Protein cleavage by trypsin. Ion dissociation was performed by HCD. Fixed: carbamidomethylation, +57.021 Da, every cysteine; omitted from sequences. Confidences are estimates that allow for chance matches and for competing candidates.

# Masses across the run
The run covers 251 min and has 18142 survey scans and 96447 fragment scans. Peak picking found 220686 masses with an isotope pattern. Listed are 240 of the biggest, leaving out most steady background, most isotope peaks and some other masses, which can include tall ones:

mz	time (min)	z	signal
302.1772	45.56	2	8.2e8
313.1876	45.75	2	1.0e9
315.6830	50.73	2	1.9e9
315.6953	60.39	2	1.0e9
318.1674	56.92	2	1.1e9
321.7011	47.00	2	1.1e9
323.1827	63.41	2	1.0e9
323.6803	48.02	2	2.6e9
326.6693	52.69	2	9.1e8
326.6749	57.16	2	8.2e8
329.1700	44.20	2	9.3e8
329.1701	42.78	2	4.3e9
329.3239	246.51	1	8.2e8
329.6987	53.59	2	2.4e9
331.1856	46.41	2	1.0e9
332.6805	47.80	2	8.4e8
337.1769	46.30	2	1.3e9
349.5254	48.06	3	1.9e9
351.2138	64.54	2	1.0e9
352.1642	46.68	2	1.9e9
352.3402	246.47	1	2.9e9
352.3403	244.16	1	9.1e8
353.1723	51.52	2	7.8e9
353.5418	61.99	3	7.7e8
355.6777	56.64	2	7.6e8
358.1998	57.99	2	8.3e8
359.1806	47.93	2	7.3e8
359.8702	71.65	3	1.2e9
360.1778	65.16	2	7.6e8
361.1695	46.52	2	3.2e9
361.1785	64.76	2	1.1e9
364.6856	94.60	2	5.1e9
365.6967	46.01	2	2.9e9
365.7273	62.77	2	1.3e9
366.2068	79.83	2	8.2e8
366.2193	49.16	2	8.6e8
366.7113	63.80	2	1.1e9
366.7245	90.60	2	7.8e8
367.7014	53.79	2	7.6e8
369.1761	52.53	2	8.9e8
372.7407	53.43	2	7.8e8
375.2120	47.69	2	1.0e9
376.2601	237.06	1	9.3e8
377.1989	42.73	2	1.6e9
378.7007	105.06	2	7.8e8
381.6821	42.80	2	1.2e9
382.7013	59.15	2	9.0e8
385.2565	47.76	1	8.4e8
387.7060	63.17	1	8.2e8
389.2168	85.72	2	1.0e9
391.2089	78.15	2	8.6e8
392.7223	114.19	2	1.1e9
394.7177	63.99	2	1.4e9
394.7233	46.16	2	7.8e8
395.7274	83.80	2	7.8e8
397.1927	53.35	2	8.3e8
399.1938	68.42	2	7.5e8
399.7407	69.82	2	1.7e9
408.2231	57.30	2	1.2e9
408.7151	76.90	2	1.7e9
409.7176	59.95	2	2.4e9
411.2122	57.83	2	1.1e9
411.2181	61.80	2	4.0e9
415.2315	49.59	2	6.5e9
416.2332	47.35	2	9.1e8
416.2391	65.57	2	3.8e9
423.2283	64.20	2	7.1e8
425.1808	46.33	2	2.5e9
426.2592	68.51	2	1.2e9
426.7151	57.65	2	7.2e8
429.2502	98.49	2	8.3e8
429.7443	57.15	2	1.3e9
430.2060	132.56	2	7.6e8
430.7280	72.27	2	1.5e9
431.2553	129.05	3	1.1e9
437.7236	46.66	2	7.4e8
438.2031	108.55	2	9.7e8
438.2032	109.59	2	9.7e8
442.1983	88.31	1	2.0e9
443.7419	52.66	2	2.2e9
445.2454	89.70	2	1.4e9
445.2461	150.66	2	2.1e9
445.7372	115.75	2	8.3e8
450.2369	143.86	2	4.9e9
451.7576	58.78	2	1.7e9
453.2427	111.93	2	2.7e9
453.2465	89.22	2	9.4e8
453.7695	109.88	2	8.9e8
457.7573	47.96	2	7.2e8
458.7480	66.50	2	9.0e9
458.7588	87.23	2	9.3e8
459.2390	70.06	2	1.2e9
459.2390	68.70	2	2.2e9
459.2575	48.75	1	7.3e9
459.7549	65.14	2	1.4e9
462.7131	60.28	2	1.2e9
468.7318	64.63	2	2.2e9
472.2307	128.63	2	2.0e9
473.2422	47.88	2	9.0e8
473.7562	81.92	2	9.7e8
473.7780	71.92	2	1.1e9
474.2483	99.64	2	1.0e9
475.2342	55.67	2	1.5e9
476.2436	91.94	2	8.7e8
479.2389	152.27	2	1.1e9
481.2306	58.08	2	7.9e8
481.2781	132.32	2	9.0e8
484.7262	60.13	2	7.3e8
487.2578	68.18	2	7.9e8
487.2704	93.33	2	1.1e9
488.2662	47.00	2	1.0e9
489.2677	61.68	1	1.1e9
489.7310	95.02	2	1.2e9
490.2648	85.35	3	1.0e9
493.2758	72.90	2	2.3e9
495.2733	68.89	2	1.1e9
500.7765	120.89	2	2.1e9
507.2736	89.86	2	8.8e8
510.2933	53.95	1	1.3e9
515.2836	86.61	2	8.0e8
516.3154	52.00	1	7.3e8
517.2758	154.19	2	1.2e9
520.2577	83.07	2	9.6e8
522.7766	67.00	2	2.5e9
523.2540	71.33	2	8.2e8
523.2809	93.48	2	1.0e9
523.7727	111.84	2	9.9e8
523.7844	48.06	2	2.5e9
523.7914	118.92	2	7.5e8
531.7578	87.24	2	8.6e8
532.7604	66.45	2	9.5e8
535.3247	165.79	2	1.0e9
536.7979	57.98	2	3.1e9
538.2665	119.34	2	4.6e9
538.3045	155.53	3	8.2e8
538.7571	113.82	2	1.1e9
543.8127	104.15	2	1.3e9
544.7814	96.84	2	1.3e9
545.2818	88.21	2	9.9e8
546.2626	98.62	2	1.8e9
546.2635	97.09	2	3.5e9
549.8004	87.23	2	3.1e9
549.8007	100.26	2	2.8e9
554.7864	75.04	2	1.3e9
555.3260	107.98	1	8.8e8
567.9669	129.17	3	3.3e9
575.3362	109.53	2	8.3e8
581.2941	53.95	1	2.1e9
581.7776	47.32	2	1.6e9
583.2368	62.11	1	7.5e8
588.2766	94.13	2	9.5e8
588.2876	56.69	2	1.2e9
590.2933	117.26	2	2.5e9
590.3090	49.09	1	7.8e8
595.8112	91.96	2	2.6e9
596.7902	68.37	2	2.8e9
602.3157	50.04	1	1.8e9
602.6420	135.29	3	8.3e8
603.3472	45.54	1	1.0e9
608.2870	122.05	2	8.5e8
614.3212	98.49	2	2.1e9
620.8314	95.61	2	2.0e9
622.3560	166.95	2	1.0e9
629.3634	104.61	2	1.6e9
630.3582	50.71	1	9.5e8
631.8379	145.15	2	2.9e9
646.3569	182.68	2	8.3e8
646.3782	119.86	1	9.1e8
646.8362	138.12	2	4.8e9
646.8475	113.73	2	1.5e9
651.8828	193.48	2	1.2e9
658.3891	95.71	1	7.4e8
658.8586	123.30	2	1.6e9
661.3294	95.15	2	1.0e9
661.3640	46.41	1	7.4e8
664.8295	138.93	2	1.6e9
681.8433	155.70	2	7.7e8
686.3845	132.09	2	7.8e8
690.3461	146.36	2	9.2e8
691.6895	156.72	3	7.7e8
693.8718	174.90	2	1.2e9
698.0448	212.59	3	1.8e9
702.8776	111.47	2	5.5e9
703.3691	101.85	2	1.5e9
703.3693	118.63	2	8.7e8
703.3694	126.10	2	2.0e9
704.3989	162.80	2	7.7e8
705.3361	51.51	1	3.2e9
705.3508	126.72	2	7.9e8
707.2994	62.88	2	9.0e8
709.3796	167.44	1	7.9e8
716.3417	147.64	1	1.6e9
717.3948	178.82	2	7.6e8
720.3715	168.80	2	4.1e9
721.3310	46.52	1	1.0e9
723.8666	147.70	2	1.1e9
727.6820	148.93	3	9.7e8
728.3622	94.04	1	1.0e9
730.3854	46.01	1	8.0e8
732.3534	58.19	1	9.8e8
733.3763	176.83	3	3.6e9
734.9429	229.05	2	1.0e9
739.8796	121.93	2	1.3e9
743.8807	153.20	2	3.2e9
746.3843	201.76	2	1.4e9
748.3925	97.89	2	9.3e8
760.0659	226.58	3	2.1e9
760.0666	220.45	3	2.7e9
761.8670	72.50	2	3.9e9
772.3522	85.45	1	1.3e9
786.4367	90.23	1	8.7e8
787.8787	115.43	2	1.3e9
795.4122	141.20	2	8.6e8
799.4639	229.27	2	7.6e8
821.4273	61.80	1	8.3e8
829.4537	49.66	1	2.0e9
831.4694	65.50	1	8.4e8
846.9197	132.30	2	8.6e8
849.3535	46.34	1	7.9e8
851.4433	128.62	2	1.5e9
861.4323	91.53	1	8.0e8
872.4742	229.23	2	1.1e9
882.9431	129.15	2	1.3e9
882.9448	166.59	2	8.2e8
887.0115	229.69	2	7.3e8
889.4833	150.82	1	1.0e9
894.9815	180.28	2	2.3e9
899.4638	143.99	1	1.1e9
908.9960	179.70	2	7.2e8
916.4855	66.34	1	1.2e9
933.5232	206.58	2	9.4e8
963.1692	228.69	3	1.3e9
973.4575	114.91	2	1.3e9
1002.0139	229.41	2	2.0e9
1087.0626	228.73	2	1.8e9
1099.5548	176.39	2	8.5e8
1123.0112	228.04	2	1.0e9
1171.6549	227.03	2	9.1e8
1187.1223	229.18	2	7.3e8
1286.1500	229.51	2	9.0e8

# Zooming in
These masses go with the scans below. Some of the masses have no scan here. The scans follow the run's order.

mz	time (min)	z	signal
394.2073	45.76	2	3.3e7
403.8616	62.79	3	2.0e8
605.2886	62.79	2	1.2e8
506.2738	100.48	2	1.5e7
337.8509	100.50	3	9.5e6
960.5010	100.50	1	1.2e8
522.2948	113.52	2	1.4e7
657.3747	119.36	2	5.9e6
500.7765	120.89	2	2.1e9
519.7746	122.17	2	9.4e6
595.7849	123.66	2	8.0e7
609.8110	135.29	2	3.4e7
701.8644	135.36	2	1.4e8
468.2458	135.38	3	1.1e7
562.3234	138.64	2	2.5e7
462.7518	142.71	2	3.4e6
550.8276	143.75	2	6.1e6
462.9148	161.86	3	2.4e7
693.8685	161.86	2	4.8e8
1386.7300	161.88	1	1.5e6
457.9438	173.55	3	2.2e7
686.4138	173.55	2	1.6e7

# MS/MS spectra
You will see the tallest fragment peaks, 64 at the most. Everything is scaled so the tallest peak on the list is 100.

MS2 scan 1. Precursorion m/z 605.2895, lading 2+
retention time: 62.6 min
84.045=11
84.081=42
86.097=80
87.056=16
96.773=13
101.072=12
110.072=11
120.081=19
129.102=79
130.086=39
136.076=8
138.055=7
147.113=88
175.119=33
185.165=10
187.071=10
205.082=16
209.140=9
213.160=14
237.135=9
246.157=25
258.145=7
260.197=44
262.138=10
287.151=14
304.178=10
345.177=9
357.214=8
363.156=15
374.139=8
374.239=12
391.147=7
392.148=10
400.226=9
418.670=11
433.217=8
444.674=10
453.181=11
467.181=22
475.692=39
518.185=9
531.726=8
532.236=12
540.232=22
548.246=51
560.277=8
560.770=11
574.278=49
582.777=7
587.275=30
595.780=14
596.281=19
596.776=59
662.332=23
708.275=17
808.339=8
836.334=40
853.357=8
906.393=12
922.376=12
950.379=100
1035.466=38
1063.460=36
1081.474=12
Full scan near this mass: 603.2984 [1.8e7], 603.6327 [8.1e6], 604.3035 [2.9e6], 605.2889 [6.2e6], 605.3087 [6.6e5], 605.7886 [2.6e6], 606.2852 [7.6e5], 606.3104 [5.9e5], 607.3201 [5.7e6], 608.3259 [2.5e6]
Sequences that fit:
#1 FREDCQNLK (confident)
Fragment assignments: 84.045 = E-H2O immonium | 84.081 = K-NH3 immonium | 86.097 = L/I immonium | 87.056 = N immonium | 101.072 = Q immonium | 120.081 = F immonium | 129.102 = y1-H2O+ | 130.086 = y1-NH3+ | 147.113 = y1+ | 260.197 = y2+ | 287.151 = b2-NH3+ | 304.178 = b2+ | 357.214 = y3-NH3+ | 374.239 = y3+ | 418.670 = b6++ | 433.217 = b3+ | 467.181 = b7-NH3++ | 475.692 = b7++ | 532.236 = b8++ | 548.246 = b4+ | 596.281 = p-H2O++ | 596.776 = p-NH3++ | 662.332 = y5+ | 708.275 = b5+ | 808.339 = a6+ | 836.334 = b6+ | 906.393 = y7+ | 922.376 = a7+ | 950.379 = b7+ | 1035.466 = a8+ | 1063.460 = b8+

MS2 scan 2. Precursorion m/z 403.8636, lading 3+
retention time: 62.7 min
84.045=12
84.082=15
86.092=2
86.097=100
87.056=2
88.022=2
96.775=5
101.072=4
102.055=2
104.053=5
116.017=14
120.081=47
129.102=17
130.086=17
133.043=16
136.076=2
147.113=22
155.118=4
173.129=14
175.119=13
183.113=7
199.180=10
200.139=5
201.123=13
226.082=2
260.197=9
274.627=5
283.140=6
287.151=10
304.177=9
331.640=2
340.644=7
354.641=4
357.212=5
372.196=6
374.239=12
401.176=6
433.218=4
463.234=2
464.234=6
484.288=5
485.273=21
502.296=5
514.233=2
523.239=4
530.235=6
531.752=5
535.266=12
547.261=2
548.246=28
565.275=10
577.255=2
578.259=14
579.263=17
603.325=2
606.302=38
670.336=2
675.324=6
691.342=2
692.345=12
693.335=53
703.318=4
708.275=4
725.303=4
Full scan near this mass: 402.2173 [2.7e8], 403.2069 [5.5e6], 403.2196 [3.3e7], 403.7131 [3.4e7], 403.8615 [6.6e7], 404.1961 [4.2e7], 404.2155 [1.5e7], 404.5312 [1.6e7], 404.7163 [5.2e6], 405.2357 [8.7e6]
Same neutral mass as scan 1, in a different charge state and at about the same time. The peaks in common include that scan's b2+, b3+, b4+, b5+, y1+, y2+ and y3+.
Sequences that fit:
#1 FREDCQNLK (confident)
Fragment assignments: 84.045 = E-H2O immonium | 84.082 = K-NH3 immonium | 86.097 = L/I immonium | 87.056 = N immonium | 101.072 = Q immonium | 102.055 = E immonium | 120.081 = F immonium | 129.102 = y1-H2O+ | 130.086 = y1-NH3+ | 133.043 = C(cam) immonium | 147.113 = y1+ | 260.197 = y2+ | 274.627 = b4++ | 287.151 = b2-NH3+ | 304.177 = b2+ | 354.641 = b5++ | 357.212 = y3-NH3+ | 374.239 = y3+ | 401.176 = internal RED | 433.218 = b3+ | 484.288 = y4-H2O+ | 485.273 = y4-NH3+ | 502.296 = y4+ | 530.235 = b4-H2O+ | 531.752 = y8++ | 548.246 = b4+ | 708.275 = b5+

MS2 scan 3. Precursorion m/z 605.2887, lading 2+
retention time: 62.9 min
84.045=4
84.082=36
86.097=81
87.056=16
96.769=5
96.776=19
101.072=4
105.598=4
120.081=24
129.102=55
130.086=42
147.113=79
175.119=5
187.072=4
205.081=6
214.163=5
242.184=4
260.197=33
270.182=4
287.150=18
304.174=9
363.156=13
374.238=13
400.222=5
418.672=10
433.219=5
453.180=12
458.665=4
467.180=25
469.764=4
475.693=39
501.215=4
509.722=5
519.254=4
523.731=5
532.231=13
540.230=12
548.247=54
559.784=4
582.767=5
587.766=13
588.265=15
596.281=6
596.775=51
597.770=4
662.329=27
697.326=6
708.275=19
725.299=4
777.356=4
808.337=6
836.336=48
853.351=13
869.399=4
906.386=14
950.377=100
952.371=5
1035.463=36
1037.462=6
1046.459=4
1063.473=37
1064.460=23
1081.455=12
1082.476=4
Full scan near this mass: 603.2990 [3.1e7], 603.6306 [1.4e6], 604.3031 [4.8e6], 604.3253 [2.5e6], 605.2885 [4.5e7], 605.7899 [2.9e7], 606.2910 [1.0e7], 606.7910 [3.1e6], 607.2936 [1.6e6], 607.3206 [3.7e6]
The same precursor as scan 1 and at about the same time. The peaks in common include scan 1's b6++, b7+, b7++, b8++, y1+, y2+, y3+ and y5+.
Sequences that fit:
#1 FREDCQNLK (confident)
Fragment assignments: 84.045 = E-H2O immonium | 84.082 = K-NH3 immonium | 86.097 = L/I immonium | 87.056 = N immonium | 101.072 = Q immonium | 120.081 = F immonium | 129.102 = y1-H2O+ | 130.086 = y1-NH3+ | 147.113 = y1+ | 242.184 = y2-H2O+ | 260.197 = y2+ | 287.150 = b2-NH3+ | 304.174 = b2+ | 374.238 = y3+ | 418.672 = b6++ | 433.219 = b3+ | 467.180 = b7-NH3++ | 475.693 = b7++ | 532.231 = b8++ | 548.247 = b4+ | 596.281 = p-H2O++ | 596.775 = p-NH3++ | 662.329 = y5+ | 708.275 = b5+ | 777.356 = y6+ | 808.337 = a6+ | 836.336 = b6+ | 950.377 = b7+

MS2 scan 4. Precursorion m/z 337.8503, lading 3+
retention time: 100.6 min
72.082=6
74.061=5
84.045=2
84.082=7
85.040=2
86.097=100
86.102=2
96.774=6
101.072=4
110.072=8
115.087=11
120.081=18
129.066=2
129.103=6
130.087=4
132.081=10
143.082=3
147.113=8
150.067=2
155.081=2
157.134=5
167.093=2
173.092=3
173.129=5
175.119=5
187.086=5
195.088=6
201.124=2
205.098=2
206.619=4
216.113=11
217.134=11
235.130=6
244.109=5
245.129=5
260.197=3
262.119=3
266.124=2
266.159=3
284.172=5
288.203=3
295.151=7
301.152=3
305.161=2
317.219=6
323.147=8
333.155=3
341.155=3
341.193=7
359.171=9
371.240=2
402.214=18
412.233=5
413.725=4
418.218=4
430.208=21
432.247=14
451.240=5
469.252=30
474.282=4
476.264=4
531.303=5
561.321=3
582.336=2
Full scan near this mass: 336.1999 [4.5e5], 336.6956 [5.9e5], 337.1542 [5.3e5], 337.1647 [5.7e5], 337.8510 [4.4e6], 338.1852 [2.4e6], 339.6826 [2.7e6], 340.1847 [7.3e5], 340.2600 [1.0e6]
Sequences that fit:
#1 PFGGALGAGHK (confident)
Fragment assignments: 74.061 = y1++ | 84.082 = K-NH3 immonium | 86.097 = L/I immonium | 101.072 = internal GA-CO | 110.072 = H immonium | 120.081 = F immonium | 129.066 = internal GA | 129.103 = y1-H2O+ | 130.087 = y1-NH3+ | 147.113 = y1+ | 167.093 = internal GH-CO | 195.088 = internal GH | 205.098 = internal FG | 206.619 = y4++ | 217.134 = a2+ | 235.130 = y5++ | 245.129 = b2+ | 262.119 = internal FGG | 266.124 = internal AGH | 266.159 = y2-H2O+ | 284.172 = y2+ | 323.147 = internal GAGH | 333.155 = internal FGGA | 341.193 = y3+ | 359.171 = b4+ | 402.214 = a5+ | 412.233 = y4+ | 430.208 = b5+ | 469.252 = y5+ | 582.336 = y6+

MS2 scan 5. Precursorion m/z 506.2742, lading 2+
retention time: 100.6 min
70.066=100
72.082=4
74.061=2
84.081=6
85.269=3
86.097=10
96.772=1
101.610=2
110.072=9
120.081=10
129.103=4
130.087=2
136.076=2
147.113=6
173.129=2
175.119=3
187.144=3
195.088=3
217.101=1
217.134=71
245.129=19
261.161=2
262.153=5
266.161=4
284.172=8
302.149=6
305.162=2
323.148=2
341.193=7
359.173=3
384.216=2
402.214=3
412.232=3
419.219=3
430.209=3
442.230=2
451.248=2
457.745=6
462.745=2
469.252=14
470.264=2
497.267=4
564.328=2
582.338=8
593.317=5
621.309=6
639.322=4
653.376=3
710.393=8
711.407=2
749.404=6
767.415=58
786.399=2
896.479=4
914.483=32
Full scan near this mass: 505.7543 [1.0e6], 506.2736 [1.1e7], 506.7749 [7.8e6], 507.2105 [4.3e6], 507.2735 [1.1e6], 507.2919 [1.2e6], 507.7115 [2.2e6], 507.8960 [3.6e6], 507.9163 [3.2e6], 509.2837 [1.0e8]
Same neutral mass as scan 4, at another charge and at about the same time. Recurring here: scan 4's b4+, b5+, y1+, y2+, y3+, y4+, y5+ and y6+.
Sequences that fit:
#1 PFGGALGAGHK (confident)
Fragment assignments: 70.066 = P immonium | 84.081 = K-NH3 immonium | 86.097 = L/I immonium | 110.072 = H immonium | 120.081 = F immonium | 129.103 = y1-H2O+ | 130.087 = y1-NH3+ | 147.113 = y1+ | 195.088 = internal GH | 217.134 = a2+ | 245.129 = b2+ | 266.161 = y2-H2O+ | 284.172 = y2+ | 302.149 = b3+ | 323.148 = internal GAGH | 341.193 = y3+ | 359.173 = b4+ | 402.214 = a5+ | 412.232 = y4+ | 430.209 = b5+ | 457.745 = y10++ | 469.252 = y5+ | 497.267 = p-H2O++ | 582.338 = y6+ | 653.376 = y7+ | 710.393 = y8+ | 767.415 = y9+ | 914.483 = y10+

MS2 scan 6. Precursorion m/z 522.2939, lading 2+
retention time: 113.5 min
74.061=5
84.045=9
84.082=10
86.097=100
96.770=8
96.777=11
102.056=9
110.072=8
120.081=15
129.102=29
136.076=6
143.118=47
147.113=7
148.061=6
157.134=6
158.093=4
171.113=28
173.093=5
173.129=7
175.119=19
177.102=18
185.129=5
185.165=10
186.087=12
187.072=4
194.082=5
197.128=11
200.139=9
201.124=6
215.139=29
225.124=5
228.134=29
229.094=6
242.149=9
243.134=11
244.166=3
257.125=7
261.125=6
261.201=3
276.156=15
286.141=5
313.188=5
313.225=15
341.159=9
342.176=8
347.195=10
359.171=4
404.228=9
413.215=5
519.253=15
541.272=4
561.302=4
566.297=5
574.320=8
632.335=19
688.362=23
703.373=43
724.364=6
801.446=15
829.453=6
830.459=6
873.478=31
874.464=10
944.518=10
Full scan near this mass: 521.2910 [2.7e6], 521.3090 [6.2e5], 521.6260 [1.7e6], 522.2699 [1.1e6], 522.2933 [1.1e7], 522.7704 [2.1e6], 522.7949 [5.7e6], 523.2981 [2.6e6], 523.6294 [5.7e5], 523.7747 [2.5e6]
Sequences that fit:
#1 VAGIALDAASR (fairly confident)
Fragment assignments: 86.097 = L/I immonium | 143.118 = a2+ | 157.134 = internal IA-CO | 158.093 = y1-NH3+ | 171.113 = b2+ | 175.119 = y1+ | 185.129 = internal IA | 187.072 = internal DA | 200.139 = a3+ | 228.134 = b3+ | 242.149 = internal AGI | 313.188 = internal AGIA | 404.228 = y4+ | 519.253 = y5+ | 632.335 = y6+ | 703.373 = y7+ | 873.478 = y9+ | 944.518 = y10+

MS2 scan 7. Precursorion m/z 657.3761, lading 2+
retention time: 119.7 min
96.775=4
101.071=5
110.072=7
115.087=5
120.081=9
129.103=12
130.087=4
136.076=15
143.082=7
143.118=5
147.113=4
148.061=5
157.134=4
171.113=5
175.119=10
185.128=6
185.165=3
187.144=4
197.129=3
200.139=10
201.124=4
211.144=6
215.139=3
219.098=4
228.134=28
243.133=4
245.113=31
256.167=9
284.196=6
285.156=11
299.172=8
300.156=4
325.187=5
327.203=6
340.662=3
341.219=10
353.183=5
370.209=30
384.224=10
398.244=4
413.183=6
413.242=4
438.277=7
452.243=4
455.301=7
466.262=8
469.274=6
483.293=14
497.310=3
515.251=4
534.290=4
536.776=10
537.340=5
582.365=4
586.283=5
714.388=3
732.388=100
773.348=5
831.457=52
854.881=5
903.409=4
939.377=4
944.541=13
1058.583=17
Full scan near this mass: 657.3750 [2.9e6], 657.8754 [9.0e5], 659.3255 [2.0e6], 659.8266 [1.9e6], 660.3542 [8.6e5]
Sequences that fit:
#1 AAINIVPTSTGAAK (confident)
Fragment assignments: 115.087 = a2+ | 129.103 = y1-H2O+ | 130.087 = y1-NH3+ | 143.082 = b2+ | 147.113 = y1+ | 157.134 = internal AI-CO | 185.128 = internal AI | 197.129 = internal VP | 200.139 = y2-H2O+ | 201.124 = y2-NH3+ | 228.134 = internal IN | 256.167 = b3+ | 299.172 = internal AIN | 327.203 = internal NIV | 341.219 = internal INI | 353.183 = b4-NH3+ | 370.209 = b4+ | 455.301 = a5+ | 466.262 = b5-NH3+ | 483.293 = b5+ | 534.290 = y6+ | 582.365 = b6+ | 732.388 = y8+ | 831.457 = y9+ | 944.541 = y10+ | 1058.583 = y11+

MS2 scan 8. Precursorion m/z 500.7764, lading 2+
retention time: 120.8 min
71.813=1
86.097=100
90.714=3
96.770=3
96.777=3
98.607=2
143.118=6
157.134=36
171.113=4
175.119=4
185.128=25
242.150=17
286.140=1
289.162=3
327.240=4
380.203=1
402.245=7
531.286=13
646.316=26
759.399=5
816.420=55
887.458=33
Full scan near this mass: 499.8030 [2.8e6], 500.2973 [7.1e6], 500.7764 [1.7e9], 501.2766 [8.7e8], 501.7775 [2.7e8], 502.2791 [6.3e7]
Sequences that fit:
#1 IAGLDEINR (confident)
Fragment assignments: 86.097 = L/I immonium | 143.118 = internal GL-CO | 157.134 = a2+ | 171.113 = internal GL | 175.119 = y1+ | 185.128 = b2+ | 242.150 = b3+ | 286.140 = internal GLD | 289.162 = y2+ | 380.203 = y6++ | 402.245 = y3+ | 531.286 = y4+ | 646.316 = y5+ | 759.399 = y6+ | 816.420 = y7+ | 887.458 = y8+

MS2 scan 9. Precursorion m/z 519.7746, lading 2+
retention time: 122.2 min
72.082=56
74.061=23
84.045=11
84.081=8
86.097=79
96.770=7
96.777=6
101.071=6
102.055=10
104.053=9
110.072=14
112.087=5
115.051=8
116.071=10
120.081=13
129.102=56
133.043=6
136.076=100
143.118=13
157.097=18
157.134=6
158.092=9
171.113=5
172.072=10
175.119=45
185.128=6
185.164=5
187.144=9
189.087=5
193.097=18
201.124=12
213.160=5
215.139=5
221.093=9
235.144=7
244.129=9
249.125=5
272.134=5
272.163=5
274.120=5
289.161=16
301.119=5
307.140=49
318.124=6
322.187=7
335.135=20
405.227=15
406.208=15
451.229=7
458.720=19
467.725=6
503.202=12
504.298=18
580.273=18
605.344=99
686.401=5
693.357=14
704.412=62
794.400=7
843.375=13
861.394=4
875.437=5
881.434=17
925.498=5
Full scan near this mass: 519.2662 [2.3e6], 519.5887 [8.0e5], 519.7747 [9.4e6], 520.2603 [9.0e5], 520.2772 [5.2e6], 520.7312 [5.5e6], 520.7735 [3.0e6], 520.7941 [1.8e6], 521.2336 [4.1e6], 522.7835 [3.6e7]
Sequences that fit:
#1 GGGYVTVMVR (confident)
Fragment assignments: 72.082 = V immonium | 74.061 = T immonium | 104.053 = M immonium | 112.087 = R-NH3 immonium | 115.051 = b2+ | 136.076 = Y immonium | 158.092 = y1-NH3+ | 172.072 = b3+ | 175.119 = y1+ | 193.097 = internal GY-CO | 201.124 = internal VT | 221.093 = internal GY | 307.140 = a4+ | 335.135 = b4+ | 405.227 = y3+ | 504.298 = y4+ | 605.344 = y5+ | 686.401 = y6-H2O+ | 704.412 = y6+

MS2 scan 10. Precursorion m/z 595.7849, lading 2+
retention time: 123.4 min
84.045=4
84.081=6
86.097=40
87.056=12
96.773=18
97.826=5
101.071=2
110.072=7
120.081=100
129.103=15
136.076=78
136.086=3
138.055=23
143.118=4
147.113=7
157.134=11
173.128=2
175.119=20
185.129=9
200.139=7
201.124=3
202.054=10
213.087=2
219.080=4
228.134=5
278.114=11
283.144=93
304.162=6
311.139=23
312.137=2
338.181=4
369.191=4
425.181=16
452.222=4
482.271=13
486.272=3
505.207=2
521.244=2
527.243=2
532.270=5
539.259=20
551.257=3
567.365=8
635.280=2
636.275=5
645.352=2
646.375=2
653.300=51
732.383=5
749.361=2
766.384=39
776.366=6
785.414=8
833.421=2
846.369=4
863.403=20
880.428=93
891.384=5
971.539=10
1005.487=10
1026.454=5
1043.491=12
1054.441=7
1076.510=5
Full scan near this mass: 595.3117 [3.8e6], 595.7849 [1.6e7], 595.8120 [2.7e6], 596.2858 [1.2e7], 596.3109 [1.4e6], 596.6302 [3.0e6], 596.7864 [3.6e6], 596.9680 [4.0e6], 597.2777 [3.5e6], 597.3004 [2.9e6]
Sequences that fit:
#1 FYNLNSNYR (confident)
Fragment assignments: 86.097 = L/I immonium | 87.056 = N immonium | 120.081 = F immonium | 136.076 = Y immonium | 175.119 = y1+ | 200.139 = internal NL-CO | 228.134 = internal NL | 278.114 = internal YN | 283.144 = a2+ | 311.139 = b2+ | 338.181 = y2+ | 425.181 = b3+ | 452.222 = y3+ | 521.244 = b4-NH3+ | 539.259 = y4+ | 635.280 = b5-NH3+ | 636.275 = y5-NH3+ | 653.300 = y5+ | 749.361 = y6-NH3+ | 766.384 = y6+ | 863.403 = y7-NH3+ | 880.428 = y7+ | 1043.491 = y8+

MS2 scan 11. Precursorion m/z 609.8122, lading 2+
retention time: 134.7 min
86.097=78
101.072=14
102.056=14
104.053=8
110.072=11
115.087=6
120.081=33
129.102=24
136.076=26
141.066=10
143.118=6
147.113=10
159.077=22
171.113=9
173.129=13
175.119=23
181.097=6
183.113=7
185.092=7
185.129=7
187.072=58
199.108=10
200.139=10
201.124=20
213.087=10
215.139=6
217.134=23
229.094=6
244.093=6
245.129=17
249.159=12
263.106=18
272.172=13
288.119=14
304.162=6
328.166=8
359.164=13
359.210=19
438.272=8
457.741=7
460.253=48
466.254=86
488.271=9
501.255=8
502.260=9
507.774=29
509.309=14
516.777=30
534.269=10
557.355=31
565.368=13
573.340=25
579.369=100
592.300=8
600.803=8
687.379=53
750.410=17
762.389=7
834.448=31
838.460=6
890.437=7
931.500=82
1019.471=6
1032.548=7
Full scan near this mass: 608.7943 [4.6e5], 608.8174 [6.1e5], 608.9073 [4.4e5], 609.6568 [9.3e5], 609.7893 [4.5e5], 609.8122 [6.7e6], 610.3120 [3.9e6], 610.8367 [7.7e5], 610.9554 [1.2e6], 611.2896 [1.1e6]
Sequences that fit:
#1 GETPFNITSPR (confident)
Fragment assignments: 86.097 = L/I immonium | 102.056 = E immonium | 120.081 = F immonium | 159.077 = a2+ | 171.113 = internal TP-CO | 175.119 = y1+ | 181.097 = internal TP-H2O | 185.092 = internal SP | 187.072 = b2+ | 199.108 = internal TP | 215.139 = internal IT | 217.134 = internal PF-CO | 245.129 = internal PF | 272.172 = y2+ | 288.119 = b3+ | 457.741 = y8-NH3++ | 460.253 = y4+ | 466.254 = y8++ | 507.774 = y9-H2O++ | 516.777 = y9++ | 573.340 = y5+ | 600.803 = p-H2O++ | 687.379 = y6+ | 834.448 = y7+ | 931.500 = y8+ | 1032.548 = y9+

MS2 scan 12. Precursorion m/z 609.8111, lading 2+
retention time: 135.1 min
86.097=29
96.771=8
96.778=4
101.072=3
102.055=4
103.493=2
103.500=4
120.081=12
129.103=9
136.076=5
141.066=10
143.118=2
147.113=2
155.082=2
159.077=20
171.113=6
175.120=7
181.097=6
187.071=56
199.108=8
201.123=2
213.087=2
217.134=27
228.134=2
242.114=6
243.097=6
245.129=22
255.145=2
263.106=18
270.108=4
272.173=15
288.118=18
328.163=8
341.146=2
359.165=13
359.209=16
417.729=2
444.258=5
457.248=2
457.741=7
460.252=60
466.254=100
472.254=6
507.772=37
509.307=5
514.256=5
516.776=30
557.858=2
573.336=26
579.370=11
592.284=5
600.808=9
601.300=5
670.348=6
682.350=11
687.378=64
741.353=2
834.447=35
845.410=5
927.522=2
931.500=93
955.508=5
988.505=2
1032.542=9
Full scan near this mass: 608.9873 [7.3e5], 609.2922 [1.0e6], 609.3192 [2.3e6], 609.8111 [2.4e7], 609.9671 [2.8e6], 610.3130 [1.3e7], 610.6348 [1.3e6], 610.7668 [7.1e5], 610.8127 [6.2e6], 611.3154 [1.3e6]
Same precursor as scan 11 and at about the same time. Recurring here: that scan's y4+, y5+, y6+, y7+, y8+, y8++, y9+ and y9++.
Sequences that fit:
#1 GETPFNITSPR (confident)
Fragment assignments: 86.097 = L/I immonium | 102.055 = E immonium | 120.081 = F immonium | 159.077 = a2+ | 171.113 = internal TP-CO | 175.120 = y1+ | 181.097 = internal TP-H2O | 187.071 = b2+ | 199.108 = internal TP | 217.134 = internal PF-CO | 228.134 = internal NI | 245.129 = internal PF | 255.145 = y2-NH3+ | 270.108 = b3-H2O+ | 272.173 = y2+ | 288.118 = b3+ | 359.209 = y3+ | 417.729 = y7++ | 457.248 = y8-H2O++ | 457.741 = y8-NH3++ | 460.252 = y4+ | 466.254 = y8++ | 472.254 = internal PFNI | 507.772 = y9-H2O++ | 516.776 = y9++ | 573.336 = y5+ | 600.808 = p-H2O++ | 601.300 = p-NH3++ | 670.348 = y6-NH3+ | 687.378 = y6+ | 741.353 = b7-H2O+ | 834.447 = y7+ | 931.500 = y8+ | 1032.542 = y9+

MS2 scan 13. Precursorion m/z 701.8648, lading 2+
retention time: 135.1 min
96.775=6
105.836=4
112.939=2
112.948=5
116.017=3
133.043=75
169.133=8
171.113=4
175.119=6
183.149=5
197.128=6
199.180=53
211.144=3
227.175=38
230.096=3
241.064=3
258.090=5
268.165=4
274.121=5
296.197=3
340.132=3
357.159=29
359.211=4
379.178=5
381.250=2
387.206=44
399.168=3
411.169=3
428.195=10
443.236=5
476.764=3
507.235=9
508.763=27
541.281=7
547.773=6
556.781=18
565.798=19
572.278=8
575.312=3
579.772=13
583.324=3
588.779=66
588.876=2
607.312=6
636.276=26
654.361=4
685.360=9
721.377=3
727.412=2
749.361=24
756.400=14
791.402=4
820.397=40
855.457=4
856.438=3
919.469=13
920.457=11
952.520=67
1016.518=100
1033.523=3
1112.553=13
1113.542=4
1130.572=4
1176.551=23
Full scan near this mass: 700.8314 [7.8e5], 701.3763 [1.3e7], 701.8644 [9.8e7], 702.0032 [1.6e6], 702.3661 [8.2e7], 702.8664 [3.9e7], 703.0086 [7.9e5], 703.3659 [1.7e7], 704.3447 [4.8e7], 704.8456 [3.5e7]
Sequences that fit:
#1 LICPVAIEQGM[Oxidation]R (confident)
Fragment assignments: 133.043 = C(cam) immonium | 169.133 = internal PV-CO | 171.113 = internal VA | 175.119 = y1+ | 197.128 = internal PV | 199.180 = a2+ | 227.175 = b2+ | 230.096 = internal CP-CO | 258.090 = internal CP | 268.165 = internal PVA | 274.121 = internal IC | 357.159 = internal CPV | 359.211 = a3+ | 379.178 = y3+ | 381.250 = internal PVAI | 387.206 = b3+ | 428.195 = internal CPVA | 443.236 = y4-CH4SO+ | 476.764 = y9-CH4SO++ | 507.235 = y4+ | 508.763 = y9++ | 556.781 = y10-CH4SO++ | 572.278 = y5-CH4SO+ | 579.772 = y10-H2O++ | 583.324 = b5+ | 588.779 = y10++ | 636.276 = y5+ | 654.361 = b6+ | 685.360 = y6-CH4SO+ | 749.361 = y6+ | 756.400 = y7-CH4SO+ | 820.397 = y7+ | 919.469 = y8+ | 952.520 = y9-CH4SO+ | 1016.518 = y9+ | 1112.553 = y10-CH4SO+ | 1176.551 = y10+

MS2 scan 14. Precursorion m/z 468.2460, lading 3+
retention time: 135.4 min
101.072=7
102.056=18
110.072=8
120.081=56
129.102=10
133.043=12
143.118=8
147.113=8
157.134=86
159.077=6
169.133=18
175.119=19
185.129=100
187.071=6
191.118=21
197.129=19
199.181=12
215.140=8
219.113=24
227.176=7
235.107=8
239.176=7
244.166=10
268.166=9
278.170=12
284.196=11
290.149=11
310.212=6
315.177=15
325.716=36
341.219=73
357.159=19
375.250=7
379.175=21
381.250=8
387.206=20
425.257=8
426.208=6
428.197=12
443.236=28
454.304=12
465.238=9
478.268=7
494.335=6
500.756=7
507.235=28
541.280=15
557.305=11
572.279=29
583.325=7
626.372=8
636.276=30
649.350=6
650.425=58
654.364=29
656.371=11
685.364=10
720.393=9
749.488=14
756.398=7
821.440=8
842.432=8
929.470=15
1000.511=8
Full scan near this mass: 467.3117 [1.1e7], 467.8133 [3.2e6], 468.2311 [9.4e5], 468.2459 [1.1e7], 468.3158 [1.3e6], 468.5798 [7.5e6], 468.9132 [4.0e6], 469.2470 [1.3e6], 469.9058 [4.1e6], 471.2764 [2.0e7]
The same neutral mass as scan 13, at another charge and at about the same time. The peaks in common include scan 13's b2+, b3+, b5+, b6+, y1+, y3+, y4+ and y5+.
Sequences that fit:
#1 LICPVAIEQGM[Oxidation]R (confident)
Fragment assignments: 101.072 = Q immonium | 102.056 = E immonium | 133.043 = C(cam) immonium | 175.119 = y1+ | 199.181 = a2+ | 227.176 = b2+ | 315.177 = y3-CH4SO+ | 379.175 = y3+ | 387.206 = b3+ | 443.236 = y4-CH4SO+ | 507.235 = y4+ | 572.279 = y5-CH4SO+ | 583.325 = b5+ | 626.372 = a6+ | 636.276 = y5+ | 654.364 = b6+ | 685.364 = y6-CH4SO+ | 756.398 = y7-CH4SO+

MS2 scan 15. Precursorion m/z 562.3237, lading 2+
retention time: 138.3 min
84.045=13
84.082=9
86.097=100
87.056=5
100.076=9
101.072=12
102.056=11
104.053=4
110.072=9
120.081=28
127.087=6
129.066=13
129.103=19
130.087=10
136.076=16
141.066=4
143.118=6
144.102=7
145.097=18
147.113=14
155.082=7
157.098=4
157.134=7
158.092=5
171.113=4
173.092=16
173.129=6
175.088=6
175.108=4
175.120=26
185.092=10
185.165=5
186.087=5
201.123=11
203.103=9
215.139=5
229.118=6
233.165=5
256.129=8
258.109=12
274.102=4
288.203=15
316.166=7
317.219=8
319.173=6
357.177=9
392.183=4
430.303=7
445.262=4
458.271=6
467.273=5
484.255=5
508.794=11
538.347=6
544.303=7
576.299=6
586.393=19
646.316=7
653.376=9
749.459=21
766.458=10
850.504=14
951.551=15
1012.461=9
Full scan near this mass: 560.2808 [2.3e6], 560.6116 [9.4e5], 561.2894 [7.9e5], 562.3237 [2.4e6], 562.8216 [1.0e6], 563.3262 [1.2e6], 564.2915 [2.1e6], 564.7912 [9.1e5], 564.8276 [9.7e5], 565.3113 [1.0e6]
Sequences that fit:
#1 ATTTYGVLGIK (confident)
Fragment assignments: 84.082 = K-NH3 immonium | 86.097 = L/I immonium | 129.103 = y1-H2O+ | 130.087 = y1-NH3+ | 136.076 = Y immonium | 143.118 = internal LG-CO | 145.097 = a2+ | 147.113 = y1+ | 155.082 = b2-H2O+ | 157.098 = internal GV | 171.113 = internal LG | 173.092 = b2+ | 175.108 = internal TT-CO | 185.092 = internal TT-H2O | 203.103 = internal TT | 256.129 = b3-H2O+ | 317.219 = y3+ | 357.177 = b4-H2O+ | 430.303 = y4+ | 467.273 = y9-H2O++ | 586.393 = y6+ | 749.459 = y7+ | 850.504 = y8+ | 951.551 = y9+

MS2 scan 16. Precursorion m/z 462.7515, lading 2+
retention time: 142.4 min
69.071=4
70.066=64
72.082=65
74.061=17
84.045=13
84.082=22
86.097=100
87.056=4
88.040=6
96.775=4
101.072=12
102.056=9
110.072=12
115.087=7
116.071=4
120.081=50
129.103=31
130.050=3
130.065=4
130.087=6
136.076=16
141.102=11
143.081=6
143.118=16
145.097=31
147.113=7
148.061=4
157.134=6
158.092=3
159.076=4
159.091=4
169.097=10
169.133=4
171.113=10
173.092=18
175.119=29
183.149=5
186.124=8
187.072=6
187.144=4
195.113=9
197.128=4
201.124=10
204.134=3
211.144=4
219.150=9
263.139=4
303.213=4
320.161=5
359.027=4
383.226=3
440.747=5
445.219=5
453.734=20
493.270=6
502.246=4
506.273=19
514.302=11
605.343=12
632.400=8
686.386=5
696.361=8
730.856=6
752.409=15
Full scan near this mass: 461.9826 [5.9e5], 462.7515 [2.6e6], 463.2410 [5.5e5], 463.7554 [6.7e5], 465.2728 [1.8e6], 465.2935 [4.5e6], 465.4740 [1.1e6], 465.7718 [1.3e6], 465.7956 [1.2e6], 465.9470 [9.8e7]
Sequences that fit:
#1 TAFVSPFR (fairly confident)
Fragment assignments: 70.066 = P immonium | 72.082 = V immonium | 74.061 = a1+ | 120.081 = F immonium | 145.097 = a2+ | 158.092 = y1-NH3+ | 173.092 = b2+ | 175.119 = y1+ | 320.161 = b3+ | 506.273 = y4+ | 605.343 = y5+ | 752.409 = y6+

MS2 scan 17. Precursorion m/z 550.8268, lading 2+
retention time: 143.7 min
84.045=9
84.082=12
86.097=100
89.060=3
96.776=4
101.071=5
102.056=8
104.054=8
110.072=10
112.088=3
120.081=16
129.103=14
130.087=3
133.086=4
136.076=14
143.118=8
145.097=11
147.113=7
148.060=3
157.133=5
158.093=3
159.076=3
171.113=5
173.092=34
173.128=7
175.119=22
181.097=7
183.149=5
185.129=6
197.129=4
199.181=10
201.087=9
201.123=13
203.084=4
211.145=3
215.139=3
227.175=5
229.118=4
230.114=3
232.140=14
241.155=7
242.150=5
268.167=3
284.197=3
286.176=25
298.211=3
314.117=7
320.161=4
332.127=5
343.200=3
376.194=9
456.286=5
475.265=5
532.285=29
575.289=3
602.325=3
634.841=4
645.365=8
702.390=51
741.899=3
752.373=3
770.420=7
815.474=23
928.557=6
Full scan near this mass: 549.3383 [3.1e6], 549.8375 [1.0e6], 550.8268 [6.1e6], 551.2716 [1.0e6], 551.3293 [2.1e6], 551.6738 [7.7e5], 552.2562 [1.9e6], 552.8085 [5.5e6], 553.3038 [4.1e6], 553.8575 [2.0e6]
Sequences that fit:
#1 TALLGIGVGSGR (confident)
Fragment assignments: 86.097 = L/I immonium | 112.088 = R-NH3 immonium | 143.118 = internal LG-CO | 145.097 = a2+ | 157.133 = internal AL-CO | 158.093 = y1-NH3+ | 171.113 = internal LG | 173.092 = b2+ | 175.119 = y1+ | 185.129 = internal AL | 199.181 = internal LL-CO | 227.175 = internal LL | 232.140 = y2+ | 268.167 = b3-H2O+ | 284.197 = internal LLG | 286.176 = b3+ | 298.211 = internal ALL | 376.194 = y4+ | 456.286 = b5+ | 475.265 = y5+ | 532.285 = y6+ | 645.365 = y7+ | 702.390 = y8+ | 815.474 = y9+ | 928.557 = y10+

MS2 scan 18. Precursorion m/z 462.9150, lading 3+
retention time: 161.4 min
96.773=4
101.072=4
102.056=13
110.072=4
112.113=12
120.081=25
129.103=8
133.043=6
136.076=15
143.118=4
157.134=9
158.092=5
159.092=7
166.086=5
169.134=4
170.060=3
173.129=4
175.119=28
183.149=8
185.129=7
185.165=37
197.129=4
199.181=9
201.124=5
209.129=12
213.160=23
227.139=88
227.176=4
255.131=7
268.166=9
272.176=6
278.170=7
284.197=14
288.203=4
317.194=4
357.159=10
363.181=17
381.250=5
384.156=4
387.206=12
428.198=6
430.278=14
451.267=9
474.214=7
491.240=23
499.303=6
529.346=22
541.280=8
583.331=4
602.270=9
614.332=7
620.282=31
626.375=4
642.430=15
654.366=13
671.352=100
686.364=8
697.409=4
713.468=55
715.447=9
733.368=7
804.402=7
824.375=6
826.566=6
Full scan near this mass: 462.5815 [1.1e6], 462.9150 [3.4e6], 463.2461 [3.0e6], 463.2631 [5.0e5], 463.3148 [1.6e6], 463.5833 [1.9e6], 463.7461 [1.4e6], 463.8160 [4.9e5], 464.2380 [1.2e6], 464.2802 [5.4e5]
Relative to scan 13, this peptide measures about 15.99 Da lighter. Shared peaks include scan 13's b2+, b3+, b5+, b6+ and y1+. Moved by the same mass: scan 13's y3+ to 363.181, y4+ to 491.240, y5+ to 620.282, y6+ to 733.368, y7+ to 804.402.
Sequences that fit:
#1 LICPVAIEQGMR (confident)
Fragment assignments: 101.072 = Q immonium | 102.056 = E immonium | 133.043 = C(cam) immonium | 158.092 = y1-NH3+ | 175.119 = y1+ | 199.181 = a2+ | 227.176 = b2+ | 268.166 = internal PVA | 284.197 = internal VAI | 357.159 = internal CPV | 363.181 = y3+ | 381.250 = internal PVAI | 387.206 = b3+ | 428.198 = internal CPVA | 474.214 = y4-NH3+ | 491.240 = y4+ | 583.331 = b5+ | 602.270 = y5-H2O+ | 620.282 = y5+ | 654.366 = b6+ | 733.368 = y6+ | 804.402 = y7+

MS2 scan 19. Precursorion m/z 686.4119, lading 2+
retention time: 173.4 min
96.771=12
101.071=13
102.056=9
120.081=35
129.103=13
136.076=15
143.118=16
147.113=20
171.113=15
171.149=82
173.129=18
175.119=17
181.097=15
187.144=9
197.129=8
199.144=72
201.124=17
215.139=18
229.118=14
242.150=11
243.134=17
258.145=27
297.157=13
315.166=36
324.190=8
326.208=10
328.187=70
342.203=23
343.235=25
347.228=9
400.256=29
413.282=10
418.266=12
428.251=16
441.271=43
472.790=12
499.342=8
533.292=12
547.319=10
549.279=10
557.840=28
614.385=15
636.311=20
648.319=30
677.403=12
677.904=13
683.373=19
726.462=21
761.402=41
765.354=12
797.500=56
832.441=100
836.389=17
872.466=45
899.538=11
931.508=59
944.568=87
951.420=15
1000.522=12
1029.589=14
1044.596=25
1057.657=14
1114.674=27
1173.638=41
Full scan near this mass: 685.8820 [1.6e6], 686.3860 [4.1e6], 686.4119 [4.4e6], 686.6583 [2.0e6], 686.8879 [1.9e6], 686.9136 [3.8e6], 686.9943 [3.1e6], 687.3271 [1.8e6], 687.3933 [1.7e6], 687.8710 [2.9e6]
Sequences that fit:
#1 SGLGLFANLRPVK (confident)
Fragment assignments: 120.081 = F immonium | 129.103 = y1-H2O+ | 147.113 = y1+ | 258.145 = b3+ | 297.157 = b4-H2O+ | 315.166 = b4+ | 326.208 = y3-NH3+ | 343.235 = y3+ | 400.256 = a5+ | 428.251 = b5+ | 472.790 = y8++ | 557.840 = y10++ | 614.385 = y11++ | 677.403 = p-H2O++ | 677.904 = p-NH3++ | 726.462 = y6+ | 797.500 = y7+ | 944.568 = y8+ | 1029.589 = b10+ | 1057.657 = y9+ | 1114.674 = y10+

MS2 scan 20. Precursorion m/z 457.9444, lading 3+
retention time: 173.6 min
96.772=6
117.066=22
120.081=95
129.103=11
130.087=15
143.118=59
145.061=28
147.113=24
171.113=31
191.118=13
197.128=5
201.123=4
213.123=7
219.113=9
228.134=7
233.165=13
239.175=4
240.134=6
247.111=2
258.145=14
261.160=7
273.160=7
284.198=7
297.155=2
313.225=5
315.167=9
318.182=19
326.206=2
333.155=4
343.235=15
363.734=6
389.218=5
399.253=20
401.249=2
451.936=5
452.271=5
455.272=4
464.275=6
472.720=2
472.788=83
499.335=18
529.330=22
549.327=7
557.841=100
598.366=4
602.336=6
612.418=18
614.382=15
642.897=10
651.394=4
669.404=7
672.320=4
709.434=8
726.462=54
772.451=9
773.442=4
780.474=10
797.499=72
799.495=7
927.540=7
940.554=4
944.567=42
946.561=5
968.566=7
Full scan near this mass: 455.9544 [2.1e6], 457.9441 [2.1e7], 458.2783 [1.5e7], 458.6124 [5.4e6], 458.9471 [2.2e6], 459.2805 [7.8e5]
The same neutral mass as scan 19, in a different charge state and at about the same time. Recurring here: scan 19's y1+, y3+, y6+, y7+, y8+, y8++, y10++ and y11++.
Sequences that fit:
#1 SGLGLFANLRPVK (confident)
Fragment assignments: 117.066 = a2+ | 120.081 = F immonium | 129.103 = y1-H2O+ | 130.087 = y1-NH3+ | 143.118 = internal GL-CO | 145.061 = b2+ | 147.113 = y1+ | 171.113 = internal GL | 191.118 = internal FA-CO | 197.128 = internal PV | 219.113 = internal FA | 228.134 = internal NL | 233.165 = internal LF-CO | 240.134 = b3-H2O+ | 258.145 = b3+ | 261.160 = internal LF | 284.198 = internal LGL | 297.155 = b4-H2O+ | 315.167 = b4+ | 318.182 = internal GLF | 326.206 = y3-NH3+ | 333.155 = internal FAN | 343.235 = y3+ | 363.734 = y6++ | 389.218 = internal GLFA | 399.253 = y7++ | 451.936 = p-H2O+++ | 452.271 = p-NH3+++ | 455.272 = internal ANLR | 464.275 = y8-NH3++ | 472.788 = y8++ | 499.335 = y4+ | 529.330 = y9++ | 549.327 = y10-NH3++ | 557.841 = y10++ | 612.418 = y5+ | 614.382 = y11++ | 642.897 = y12++ | 709.434 = y6-NH3+ | 726.462 = y6+ | 780.474 = y7-NH3+ | 797.499 = y7+ | 927.540 = y8-NH3+ | 944.567 = y8+

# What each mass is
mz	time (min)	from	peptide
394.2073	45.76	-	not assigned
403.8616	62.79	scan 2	FREDCQNLK
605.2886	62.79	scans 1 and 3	FREDCQNLK
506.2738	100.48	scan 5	PFGGALGAGHK
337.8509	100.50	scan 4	PFGGALGAGHK
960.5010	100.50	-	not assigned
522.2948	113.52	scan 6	VAGIALDAASR
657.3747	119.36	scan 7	AAINIVPTSTGAAK
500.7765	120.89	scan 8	IAGLDEINR
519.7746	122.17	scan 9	GGGYVTVMVR
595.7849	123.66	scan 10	FYNLNSNYR
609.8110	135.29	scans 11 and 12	GETPFNITSPR
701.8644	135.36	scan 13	LICPVAIEQGM[Oxidation]R
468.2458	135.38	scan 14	LICPVAIEQGM[Oxidation]R
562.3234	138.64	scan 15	ATTTYGVLGIK
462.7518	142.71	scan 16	TAFVSPFR
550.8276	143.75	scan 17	TALLGIGVGSGR
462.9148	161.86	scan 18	LICPVAIEQGMR
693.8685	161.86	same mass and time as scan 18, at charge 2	LICPVAIEQGMR
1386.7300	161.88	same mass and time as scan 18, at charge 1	LICPVAIEQGMR
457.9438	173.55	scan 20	SGLGLFANLRPVK
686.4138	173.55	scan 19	SGLGLFANLRPVK